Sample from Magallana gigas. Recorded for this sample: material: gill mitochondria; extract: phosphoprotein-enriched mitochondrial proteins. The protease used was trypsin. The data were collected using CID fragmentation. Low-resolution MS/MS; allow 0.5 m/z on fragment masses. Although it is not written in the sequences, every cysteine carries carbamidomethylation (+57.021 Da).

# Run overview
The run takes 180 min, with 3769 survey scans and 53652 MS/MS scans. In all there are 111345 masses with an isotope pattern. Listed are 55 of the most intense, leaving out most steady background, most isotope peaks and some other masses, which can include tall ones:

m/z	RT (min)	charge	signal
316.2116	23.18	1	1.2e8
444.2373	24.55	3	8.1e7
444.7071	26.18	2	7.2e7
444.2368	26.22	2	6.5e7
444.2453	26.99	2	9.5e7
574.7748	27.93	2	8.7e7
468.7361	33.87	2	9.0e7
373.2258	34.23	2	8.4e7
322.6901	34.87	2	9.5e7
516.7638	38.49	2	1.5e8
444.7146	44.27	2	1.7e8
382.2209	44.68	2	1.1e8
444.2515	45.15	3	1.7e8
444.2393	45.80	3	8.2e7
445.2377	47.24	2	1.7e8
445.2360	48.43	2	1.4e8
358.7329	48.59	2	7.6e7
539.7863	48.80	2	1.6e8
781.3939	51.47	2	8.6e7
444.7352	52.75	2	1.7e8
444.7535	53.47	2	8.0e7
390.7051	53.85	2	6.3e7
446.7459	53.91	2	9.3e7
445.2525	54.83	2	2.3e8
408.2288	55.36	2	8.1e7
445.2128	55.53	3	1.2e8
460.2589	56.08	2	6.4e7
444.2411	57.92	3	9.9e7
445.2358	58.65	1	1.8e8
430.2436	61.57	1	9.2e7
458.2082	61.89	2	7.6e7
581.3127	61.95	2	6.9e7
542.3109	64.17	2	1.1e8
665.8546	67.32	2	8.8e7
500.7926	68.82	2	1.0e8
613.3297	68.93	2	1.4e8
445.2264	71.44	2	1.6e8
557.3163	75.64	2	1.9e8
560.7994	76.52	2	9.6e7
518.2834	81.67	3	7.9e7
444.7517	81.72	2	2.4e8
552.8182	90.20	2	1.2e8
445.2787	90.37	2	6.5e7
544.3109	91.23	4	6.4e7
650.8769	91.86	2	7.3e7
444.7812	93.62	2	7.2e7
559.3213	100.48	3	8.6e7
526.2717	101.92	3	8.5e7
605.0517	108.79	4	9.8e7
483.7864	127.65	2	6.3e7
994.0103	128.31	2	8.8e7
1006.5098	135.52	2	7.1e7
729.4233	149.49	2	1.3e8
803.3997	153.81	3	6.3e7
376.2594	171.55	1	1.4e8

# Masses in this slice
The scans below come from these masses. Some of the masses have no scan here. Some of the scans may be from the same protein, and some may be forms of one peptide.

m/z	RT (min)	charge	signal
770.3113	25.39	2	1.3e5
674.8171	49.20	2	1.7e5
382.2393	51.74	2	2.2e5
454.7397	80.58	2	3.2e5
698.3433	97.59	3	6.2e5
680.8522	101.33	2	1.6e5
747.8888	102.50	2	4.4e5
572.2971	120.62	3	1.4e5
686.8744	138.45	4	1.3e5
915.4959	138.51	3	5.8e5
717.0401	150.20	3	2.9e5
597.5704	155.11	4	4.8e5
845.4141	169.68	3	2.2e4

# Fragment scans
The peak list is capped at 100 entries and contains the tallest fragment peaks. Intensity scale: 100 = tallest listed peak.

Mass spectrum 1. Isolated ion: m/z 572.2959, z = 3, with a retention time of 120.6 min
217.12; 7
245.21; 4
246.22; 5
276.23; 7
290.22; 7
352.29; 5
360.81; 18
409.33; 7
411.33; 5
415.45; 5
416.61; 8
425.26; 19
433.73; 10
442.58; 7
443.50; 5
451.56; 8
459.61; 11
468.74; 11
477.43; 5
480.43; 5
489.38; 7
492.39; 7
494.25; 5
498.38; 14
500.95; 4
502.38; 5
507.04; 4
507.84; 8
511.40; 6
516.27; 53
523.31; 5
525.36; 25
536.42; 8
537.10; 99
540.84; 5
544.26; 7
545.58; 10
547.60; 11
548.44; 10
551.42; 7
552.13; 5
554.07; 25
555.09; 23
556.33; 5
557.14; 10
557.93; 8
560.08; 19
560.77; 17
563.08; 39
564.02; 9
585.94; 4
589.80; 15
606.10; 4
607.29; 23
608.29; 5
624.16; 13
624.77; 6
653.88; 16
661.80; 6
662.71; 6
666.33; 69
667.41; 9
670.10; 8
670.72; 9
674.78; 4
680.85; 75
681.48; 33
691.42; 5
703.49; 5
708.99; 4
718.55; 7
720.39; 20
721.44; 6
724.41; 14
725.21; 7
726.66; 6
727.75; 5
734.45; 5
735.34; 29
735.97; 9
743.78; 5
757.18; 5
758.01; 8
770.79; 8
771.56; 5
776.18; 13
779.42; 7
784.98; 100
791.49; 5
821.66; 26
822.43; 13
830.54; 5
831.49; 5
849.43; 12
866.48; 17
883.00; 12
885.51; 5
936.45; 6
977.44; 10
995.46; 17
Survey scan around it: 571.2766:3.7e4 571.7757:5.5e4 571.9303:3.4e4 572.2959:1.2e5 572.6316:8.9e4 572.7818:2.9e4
Fragment assignments:
y2 246.22
b6++ 360.81
y3 409.33
y7++ 433.73
b8++ 468.74
b4 494.25
y8++ 498.38
b9-H2O++ 516.27
b9++ 525.36
y4 537.10
b10++ 589.80
b5 607.29
b5 M+1 608.29
b11++ 653.88
y5 666.33
y5 M+1 667.41
b6 720.39
b6 M+1 721.44
b12++ 735.34
y6 779.42
b13++ 784.98
b7 849.43
y7 866.48
b8 936.45
y8-H2O 977.44
y8 995.46
Top candidate: NHQNLLESLEQYVK
Assignment confidence: firm
From: ubiquitinyl hydrolase 1 (A0A8W8IU25, Magallana gigas)

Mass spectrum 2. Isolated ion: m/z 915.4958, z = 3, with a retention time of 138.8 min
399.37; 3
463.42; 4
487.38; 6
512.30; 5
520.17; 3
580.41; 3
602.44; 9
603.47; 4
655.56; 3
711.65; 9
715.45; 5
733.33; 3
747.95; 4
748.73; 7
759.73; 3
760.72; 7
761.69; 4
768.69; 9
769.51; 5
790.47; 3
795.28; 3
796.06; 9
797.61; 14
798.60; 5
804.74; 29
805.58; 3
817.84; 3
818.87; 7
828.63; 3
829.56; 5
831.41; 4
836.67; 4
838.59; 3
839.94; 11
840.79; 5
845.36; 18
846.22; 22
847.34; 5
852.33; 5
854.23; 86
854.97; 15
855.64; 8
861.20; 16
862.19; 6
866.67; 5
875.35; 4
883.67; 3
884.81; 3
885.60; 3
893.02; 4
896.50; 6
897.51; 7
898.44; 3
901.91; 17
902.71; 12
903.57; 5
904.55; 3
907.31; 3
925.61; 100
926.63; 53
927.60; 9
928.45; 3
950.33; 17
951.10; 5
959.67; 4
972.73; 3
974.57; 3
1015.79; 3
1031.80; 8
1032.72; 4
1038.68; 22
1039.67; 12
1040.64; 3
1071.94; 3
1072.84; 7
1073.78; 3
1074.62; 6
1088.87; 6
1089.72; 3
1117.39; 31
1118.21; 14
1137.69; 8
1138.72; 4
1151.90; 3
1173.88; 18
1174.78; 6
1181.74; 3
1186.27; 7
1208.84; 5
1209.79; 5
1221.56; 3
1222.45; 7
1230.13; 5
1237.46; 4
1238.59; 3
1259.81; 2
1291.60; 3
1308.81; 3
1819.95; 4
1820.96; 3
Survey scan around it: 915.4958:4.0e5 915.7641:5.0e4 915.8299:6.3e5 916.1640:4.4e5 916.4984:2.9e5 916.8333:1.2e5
Fragment assignments:
b4 399.37
y4 487.38
b5 512.30
y5 602.44
y5 M+1 603.47
y6 715.45
b15++ 768.69
b16++ 804.74
b17-H2O++ or b17-NH3++ 845.36
b17++ 854.23
y8 925.61
y8 M+1 926.63
y18++ or b19-H2O++ 950.33
b20++ 1015.79
y19++ 1031.80
y9 1038.68
y9 M+1 1039.67
y21++ 1117.39
y10 1137.69
y10 M+1 1138.72
y22++ 1173.88
b23++ 1186.27
y11 1208.84
b18 1819.95
b18 M+1 1820.96
Top candidate: ADVIIGNYPEGHQAAAVIPLLDLAQR
Assignment confidence: firm
From: NADH dehydrogenase [ubiquinone] flavoprotein 2, mitochondrial (A0A8W8KH06, Magallana gigas)

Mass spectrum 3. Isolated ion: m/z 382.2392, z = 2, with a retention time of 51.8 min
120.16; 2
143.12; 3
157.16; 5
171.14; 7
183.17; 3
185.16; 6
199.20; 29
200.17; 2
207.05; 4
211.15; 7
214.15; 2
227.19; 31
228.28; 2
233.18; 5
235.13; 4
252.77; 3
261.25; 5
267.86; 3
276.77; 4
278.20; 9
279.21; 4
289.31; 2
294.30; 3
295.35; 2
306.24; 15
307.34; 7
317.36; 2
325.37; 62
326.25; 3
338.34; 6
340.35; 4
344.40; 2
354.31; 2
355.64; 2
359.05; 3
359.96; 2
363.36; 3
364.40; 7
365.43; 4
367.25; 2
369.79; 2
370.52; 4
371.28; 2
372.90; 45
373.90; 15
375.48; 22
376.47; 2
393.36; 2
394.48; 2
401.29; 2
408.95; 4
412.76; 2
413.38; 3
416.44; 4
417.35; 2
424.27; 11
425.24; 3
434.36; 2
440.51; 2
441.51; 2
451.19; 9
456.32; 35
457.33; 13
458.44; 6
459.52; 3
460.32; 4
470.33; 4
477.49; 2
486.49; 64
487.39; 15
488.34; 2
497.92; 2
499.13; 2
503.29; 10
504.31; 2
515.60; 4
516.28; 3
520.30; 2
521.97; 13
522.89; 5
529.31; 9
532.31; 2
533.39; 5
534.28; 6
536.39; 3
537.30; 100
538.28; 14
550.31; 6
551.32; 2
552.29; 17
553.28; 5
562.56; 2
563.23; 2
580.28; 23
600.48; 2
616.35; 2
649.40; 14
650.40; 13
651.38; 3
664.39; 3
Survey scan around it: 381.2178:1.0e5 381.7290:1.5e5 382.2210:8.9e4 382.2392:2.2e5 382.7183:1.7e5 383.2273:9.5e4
Fragment assignments: nothing assigned
Top candidate: no reliable match

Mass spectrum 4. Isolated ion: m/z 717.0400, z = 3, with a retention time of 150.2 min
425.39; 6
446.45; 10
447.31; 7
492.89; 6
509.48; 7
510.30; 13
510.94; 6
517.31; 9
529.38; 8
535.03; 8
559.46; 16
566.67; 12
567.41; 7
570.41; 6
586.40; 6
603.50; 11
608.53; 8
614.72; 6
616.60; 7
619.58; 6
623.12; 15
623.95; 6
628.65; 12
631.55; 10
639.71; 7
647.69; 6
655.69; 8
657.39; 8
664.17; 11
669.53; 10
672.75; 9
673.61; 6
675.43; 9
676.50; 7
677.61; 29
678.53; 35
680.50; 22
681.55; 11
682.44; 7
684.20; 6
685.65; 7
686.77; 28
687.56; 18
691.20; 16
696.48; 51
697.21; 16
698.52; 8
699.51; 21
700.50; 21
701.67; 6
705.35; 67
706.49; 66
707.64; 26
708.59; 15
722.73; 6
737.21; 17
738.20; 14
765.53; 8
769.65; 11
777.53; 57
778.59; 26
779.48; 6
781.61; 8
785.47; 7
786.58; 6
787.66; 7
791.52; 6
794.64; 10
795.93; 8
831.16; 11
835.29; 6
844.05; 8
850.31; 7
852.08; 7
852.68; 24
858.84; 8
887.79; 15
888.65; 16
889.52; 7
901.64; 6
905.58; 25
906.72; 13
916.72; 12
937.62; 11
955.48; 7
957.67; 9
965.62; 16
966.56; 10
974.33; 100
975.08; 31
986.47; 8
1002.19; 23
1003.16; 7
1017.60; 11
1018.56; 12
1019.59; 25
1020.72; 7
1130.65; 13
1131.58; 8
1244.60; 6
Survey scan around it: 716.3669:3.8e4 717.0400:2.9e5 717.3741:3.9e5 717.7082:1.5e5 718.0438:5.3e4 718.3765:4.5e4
Fragment assignments:
y4 446.45
b9++ 509.48
y9++ 510.30
y5 559.46
y11++ 616.60
b11++ 623.12
b6 675.43
y6 706.49
y6 M+1 707.64
y7 777.53
y7 M+1 778.59
y14++ 794.64
b14++ 795.93
y15++ 852.08
b15++ 852.68
y8 905.58
y8 M+1 906.72
y16++ 916.72
b17++ 937.62
y17++ 974.33
b18++ 1002.19
b9 1017.60
y9 1019.59
y9 M+1 1020.72
b10 1130.65
b10 M+1 1131.58
b11 1244.60
Top candidate: TTDEDIKDVLNQAFIAVEK
Assignment confidence: firm
From: TGF-beta-activated kinase 1 and MAP3K7-binding protein 1 (A0A8W8JCR3, Magallana gigas)

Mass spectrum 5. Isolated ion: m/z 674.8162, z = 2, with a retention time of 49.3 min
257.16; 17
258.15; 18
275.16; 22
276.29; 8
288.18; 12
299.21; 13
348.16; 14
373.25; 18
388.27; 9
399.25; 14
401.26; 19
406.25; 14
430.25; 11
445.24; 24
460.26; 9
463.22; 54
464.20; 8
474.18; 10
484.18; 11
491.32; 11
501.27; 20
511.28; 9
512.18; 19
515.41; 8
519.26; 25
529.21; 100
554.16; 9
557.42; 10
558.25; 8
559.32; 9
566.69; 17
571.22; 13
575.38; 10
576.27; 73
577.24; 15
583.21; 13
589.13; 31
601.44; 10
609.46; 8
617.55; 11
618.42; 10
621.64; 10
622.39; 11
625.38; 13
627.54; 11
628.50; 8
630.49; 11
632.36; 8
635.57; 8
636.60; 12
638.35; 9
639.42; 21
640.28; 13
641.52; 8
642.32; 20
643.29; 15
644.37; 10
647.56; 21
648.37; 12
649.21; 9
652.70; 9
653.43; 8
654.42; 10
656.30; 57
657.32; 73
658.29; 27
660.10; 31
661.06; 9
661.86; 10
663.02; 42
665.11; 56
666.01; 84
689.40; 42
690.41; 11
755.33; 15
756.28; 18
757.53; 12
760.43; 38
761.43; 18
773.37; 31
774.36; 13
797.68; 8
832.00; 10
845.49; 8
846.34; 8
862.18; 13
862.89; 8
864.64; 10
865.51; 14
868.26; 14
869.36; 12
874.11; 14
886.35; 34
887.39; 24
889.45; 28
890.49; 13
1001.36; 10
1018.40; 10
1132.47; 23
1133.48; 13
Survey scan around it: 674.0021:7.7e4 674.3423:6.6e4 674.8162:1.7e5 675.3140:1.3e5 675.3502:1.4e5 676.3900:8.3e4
Fragment assignments:
y3 348.16
y8++ or y4-H2O 445.24
b4 460.26
y4 463.22
y4 M+1 464.20
b5-H2O 571.22
y5 576.27
y5 M+1 577.24
b5 589.13
b6 660.10
b6 M+1 661.06
parent-H2O++ 666.01
y6 689.40
y6 M+1 690.41
b7-H2O 755.33
b7-NH3 756.28
y7 760.43
y7 M+1 761.43
b7 773.37
b7 M+1 774.36
b8 886.35
b8 M+1 887.39
y8 889.45
y8 M+1 890.49
b9 1001.36
y9 1018.40
y10 1132.47
y10 M+1 1133.48
Top candidate: SENEEAILDSNK
Assignment confidence: firm
From: Tetratricopeptide repeat protein 1 (CGI_10009454, K1R2U3, Magallana gigas)

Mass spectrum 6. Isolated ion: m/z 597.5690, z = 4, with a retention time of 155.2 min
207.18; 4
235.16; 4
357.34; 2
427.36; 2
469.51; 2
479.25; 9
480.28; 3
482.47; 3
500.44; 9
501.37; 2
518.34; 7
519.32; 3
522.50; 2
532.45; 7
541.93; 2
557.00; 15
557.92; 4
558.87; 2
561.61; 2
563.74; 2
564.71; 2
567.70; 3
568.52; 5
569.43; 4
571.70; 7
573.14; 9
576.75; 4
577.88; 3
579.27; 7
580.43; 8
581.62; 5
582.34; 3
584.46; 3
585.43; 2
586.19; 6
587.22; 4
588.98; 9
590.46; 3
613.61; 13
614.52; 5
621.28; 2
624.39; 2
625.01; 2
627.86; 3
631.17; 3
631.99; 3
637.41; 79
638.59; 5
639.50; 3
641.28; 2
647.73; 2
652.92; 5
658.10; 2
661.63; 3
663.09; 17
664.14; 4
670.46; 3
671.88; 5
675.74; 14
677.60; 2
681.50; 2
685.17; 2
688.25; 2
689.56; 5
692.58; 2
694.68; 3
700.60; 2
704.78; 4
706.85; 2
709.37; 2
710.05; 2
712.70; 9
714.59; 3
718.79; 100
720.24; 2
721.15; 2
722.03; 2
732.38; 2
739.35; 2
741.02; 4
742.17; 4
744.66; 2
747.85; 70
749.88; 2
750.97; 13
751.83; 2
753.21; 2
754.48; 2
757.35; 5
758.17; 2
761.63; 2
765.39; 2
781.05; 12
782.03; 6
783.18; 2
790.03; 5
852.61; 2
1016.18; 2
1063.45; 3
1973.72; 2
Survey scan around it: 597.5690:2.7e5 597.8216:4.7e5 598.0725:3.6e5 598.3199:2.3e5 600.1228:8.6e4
Fragment assignments:
a2 207.18
b2 235.16
b4 479.25
b4 M+1 480.28
y9++ 500.44
b9++ 532.45
y10++ 557.00
b10-H2O++ or b10-NH3++ 573.14
y11++ 613.61
y17+++ 637.41
y12++ 663.09
y18+++ 675.74
y13++ 712.70
y19+++ 718.79
b20+++ or y20+++ 747.85
y8 852.61
b9 1063.45
Top candidate: FSEDVRDDVVILFSAHSLPLK
Assignment confidence: firm
From: Ferrochelatase (A0A8W8P4L2, Magallana gigas)

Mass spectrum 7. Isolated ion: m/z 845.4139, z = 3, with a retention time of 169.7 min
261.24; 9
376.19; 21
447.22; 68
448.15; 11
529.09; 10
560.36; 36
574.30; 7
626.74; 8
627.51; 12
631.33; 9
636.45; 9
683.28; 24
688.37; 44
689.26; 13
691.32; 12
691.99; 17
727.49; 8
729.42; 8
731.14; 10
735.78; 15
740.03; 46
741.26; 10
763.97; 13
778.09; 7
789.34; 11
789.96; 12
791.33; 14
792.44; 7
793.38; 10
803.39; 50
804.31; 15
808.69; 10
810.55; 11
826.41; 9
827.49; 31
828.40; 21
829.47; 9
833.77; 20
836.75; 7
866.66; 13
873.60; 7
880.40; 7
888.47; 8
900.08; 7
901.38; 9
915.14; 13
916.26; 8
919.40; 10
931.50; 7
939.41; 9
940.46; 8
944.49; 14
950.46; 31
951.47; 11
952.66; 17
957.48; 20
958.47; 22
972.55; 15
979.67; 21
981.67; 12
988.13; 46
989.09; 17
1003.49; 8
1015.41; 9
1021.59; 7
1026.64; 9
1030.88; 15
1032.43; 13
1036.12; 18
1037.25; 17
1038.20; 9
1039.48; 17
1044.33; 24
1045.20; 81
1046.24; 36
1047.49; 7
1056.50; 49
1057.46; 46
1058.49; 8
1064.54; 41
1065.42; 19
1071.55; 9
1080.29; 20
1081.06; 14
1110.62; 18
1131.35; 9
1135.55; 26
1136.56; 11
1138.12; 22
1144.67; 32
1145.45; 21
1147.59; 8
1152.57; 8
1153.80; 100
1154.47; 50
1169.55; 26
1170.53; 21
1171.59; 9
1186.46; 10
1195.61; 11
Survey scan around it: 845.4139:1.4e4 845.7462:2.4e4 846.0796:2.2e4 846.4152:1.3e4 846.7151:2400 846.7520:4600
Fragment assignments: nothing assigned
Top candidate: unidentified

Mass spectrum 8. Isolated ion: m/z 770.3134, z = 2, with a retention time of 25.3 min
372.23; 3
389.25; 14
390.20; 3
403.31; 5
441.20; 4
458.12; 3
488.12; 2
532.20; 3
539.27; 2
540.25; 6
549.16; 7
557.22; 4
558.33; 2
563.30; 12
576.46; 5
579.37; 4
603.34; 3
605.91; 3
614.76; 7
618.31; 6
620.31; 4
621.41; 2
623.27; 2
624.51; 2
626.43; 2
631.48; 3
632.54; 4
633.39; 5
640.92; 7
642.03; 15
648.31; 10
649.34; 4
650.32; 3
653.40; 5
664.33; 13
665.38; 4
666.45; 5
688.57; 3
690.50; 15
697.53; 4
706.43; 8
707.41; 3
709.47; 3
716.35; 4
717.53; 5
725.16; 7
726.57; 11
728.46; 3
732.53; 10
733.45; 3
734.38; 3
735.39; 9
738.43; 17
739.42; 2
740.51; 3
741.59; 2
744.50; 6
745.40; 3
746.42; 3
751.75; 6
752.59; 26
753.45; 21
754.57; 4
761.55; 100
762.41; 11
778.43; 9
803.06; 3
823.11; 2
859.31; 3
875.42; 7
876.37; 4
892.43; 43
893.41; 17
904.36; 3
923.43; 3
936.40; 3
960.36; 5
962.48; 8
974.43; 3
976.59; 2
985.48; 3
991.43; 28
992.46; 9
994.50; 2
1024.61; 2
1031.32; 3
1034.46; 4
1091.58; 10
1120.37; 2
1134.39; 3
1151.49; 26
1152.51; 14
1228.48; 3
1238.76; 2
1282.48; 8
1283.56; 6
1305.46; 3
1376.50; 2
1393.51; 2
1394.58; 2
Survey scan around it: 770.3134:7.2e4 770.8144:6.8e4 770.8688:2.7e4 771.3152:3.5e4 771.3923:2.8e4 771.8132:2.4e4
Fragment assignments:
b3 389.25
b3 M+1 390.20
y4 403.31
b4 549.16
y5 563.30
a5 620.31
y11++ 642.03
b5 648.31
b5 M+1 649.34
y6 664.33
y6 M+1 665.38
y12++ 690.50
parent-H2O++ 761.55
y7 778.43
b7-NH3 859.31
y8-NH3 875.42
b7 876.37
y8 892.43
y8 M+1 893.41
b8-NH3 960.36
y9-NH3 974.43
y9 991.43
y9 M+1 992.46
b9-NH3 1120.37
y10 1151.49
y10 M+1 1152.51
y11 1282.48
y11 M+1 1283.56
b11-NH3 1305.46
b12-NH3 1376.50
b12 1393.51
b12 M+1 1394.58
Top candidate: CPMCVNNTCGQAK
Assignment confidence: firm
From: Ferrochelatase (A0A8W8P4L2, Magallana gigas)

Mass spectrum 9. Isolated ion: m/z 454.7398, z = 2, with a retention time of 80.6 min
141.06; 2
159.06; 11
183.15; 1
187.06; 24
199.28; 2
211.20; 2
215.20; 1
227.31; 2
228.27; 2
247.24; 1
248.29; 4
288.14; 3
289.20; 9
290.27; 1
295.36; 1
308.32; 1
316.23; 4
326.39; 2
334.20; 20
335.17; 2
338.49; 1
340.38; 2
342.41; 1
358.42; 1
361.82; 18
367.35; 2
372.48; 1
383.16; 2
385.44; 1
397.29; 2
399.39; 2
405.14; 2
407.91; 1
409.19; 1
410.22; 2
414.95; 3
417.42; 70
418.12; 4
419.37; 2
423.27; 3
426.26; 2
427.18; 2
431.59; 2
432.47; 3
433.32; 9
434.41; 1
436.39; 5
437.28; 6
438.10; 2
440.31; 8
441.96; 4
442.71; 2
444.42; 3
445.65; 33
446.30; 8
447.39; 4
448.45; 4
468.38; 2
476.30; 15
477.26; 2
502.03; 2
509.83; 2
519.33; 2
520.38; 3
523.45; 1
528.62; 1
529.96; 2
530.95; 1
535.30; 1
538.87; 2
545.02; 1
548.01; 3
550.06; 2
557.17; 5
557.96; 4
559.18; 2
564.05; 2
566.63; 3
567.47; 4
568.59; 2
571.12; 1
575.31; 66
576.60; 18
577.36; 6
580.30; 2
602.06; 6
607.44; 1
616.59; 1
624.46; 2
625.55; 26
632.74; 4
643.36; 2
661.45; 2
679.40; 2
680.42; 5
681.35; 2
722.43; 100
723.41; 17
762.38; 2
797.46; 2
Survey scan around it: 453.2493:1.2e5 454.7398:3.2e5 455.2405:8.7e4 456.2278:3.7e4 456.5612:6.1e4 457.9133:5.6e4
Fragment assignments:
a2 159.06
b2 187.06
y2 248.29
b3-H2O 316.23
b3 334.20
y6++ 361.82
y7++ 397.29
b4 433.32
b4 M+1 434.41
parent-H2O++ 445.65
y4 476.30
y4 M+1 477.26
y5 575.31
b6 661.45
y6 722.43
y6 M+1 723.41
Top candidate: DAFVDLTK
Assignment confidence: firm
From: Sortilin-related receptor (CGI_10011205, K1QXA9, Magallana gigas)

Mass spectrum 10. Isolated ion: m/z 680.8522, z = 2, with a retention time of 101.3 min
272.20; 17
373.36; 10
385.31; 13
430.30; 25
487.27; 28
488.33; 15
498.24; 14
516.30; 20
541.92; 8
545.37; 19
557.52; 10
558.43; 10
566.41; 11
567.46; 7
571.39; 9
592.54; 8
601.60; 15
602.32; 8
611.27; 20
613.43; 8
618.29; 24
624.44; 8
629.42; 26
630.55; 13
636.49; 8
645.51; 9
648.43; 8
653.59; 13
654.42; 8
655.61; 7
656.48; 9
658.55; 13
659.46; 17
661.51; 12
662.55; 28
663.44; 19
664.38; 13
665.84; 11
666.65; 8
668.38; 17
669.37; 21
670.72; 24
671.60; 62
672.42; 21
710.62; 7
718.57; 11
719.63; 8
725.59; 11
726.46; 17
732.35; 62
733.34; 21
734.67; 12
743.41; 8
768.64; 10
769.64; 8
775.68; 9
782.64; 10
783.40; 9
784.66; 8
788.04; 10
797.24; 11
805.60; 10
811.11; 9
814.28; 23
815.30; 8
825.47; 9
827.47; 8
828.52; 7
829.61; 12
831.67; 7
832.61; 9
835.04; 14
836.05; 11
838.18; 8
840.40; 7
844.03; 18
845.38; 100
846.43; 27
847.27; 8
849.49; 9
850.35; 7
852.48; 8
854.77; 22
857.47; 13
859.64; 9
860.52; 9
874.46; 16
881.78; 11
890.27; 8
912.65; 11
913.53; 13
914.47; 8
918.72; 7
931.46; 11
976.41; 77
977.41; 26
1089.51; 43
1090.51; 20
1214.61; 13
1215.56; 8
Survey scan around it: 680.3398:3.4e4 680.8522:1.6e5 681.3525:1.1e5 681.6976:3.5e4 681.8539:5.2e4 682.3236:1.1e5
Fragment assignments:
b3 272.20
y3 373.36
b4 385.31
y4 430.30
y5 487.27
b5-H2O 498.24
b5 516.30
y10++ 545.37
y6 618.29
b6 629.42
b6 M+1 630.55
parent-H2O++ 671.60
y7 732.35
y7 M+1 733.34
b7 743.41
y8 845.38
y8 M+1 846.43
b8-NH3 857.47
b8 874.46
b9 931.46
y9 976.41
y9 M+1 977.41
y10 1089.51
y10 M+1 1090.51
b12 1214.61
b12 M+1 1215.56
Top candidate: TGILMLNMGGPEK
Assignment confidence: firm
From: Ferrochelatase (A0A8W8P4L2, Magallana gigas)

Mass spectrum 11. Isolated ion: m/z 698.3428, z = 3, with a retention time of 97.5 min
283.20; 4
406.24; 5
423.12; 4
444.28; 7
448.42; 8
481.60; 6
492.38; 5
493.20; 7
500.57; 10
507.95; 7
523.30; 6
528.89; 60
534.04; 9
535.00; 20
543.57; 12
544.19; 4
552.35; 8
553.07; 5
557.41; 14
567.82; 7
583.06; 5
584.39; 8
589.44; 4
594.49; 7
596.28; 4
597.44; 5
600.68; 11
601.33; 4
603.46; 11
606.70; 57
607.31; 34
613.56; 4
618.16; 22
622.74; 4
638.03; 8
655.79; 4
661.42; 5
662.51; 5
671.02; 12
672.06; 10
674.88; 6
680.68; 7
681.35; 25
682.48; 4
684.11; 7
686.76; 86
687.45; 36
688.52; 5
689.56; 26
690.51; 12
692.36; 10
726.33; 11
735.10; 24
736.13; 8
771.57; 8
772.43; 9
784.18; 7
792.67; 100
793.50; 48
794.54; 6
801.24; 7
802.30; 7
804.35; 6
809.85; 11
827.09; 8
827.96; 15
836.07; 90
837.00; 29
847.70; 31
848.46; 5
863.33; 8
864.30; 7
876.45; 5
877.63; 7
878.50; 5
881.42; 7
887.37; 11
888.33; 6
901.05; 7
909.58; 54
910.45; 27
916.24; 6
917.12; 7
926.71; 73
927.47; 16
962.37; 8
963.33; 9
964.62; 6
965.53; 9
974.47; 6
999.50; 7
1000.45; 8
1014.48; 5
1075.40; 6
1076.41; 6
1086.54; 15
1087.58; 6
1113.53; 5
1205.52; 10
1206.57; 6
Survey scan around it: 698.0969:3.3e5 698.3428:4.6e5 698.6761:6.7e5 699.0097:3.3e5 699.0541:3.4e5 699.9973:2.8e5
Fragment assignments:
b3 423.12
b4-NH3 493.20
y8++ 500.57
y13+++ 528.89
y4 534.04
y9++ 557.41
y10++ or y15+++ 606.70
y11++ 671.02
parent-H2O+++ 692.36
y12++ 735.10
b13-H2O++ 771.57
y6 772.43
y13++ 792.67
y14-H2O++ 827.09
y14++ 836.07
b7-H2O 863.33
b7 881.42
y7 887.37
y7 M+1 888.33
y15++ 909.58
y8 1000.45
y9 1113.53
Top candidate: QFFSDQQVLLDTHMQQK
Assignment confidence: firm
From: Ferrochelatase (A0A8W8P4L2, Magallana gigas)

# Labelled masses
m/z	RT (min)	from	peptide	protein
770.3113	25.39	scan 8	CPMCVNNTCGQAK	Ferrochelatase (A0A8W8P4L2)
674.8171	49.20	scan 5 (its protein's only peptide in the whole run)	SENEEAILDSNK	Tetratricopeptide repeat protein 1 (K1R2U3) (rests on one peptide)
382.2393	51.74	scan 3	no label	-
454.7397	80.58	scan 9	DAFVDLTK	Sortilin-related receptor (K1QXA9)
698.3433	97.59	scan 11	QFFSDQQVLLDTHMQQK	Ferrochelatase (A0A8W8P4L2)
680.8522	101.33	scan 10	TGILMLNMGGPEK	Ferrochelatase (A0A8W8P4L2)
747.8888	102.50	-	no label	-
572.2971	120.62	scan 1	NHQNLLESLEQYVK	ubiquitinyl hydrolase 1 (A0A8W8IU25)
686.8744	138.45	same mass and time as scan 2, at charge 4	ADVIIGNYPEGHQAAAVIPLLDLAQR	NADH dehydrogenase [ubiquinone] flavoprotein 2, mitochondrial (A0A8W8KH06)
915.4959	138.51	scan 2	ADVIIGNYPEGHQAAAVIPLLDLAQR	NADH dehydrogenase [ubiquinone] flavoprotein 2, mitochondrial (A0A8W8KH06)
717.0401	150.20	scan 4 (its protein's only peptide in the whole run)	TTDEDIKDVLNQAFIAVEK	TGF-beta-activated kinase 1 and MAP3K7-binding protein 1 (A0A8W8JCR3) (rests on one peptide)
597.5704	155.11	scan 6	FSEDVRDDVVILFSAHSLPLK	Ferrochelatase (A0A8W8P4L2)
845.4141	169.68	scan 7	no label	-

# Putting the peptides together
- Scans 6, 8, 10 and 11: 4 peptides of Ferrochelatase (A0A8W8P4L2, Magallana gigas). These scans cover residues 50-62, 229-249 and 383-412 of its 425 residues.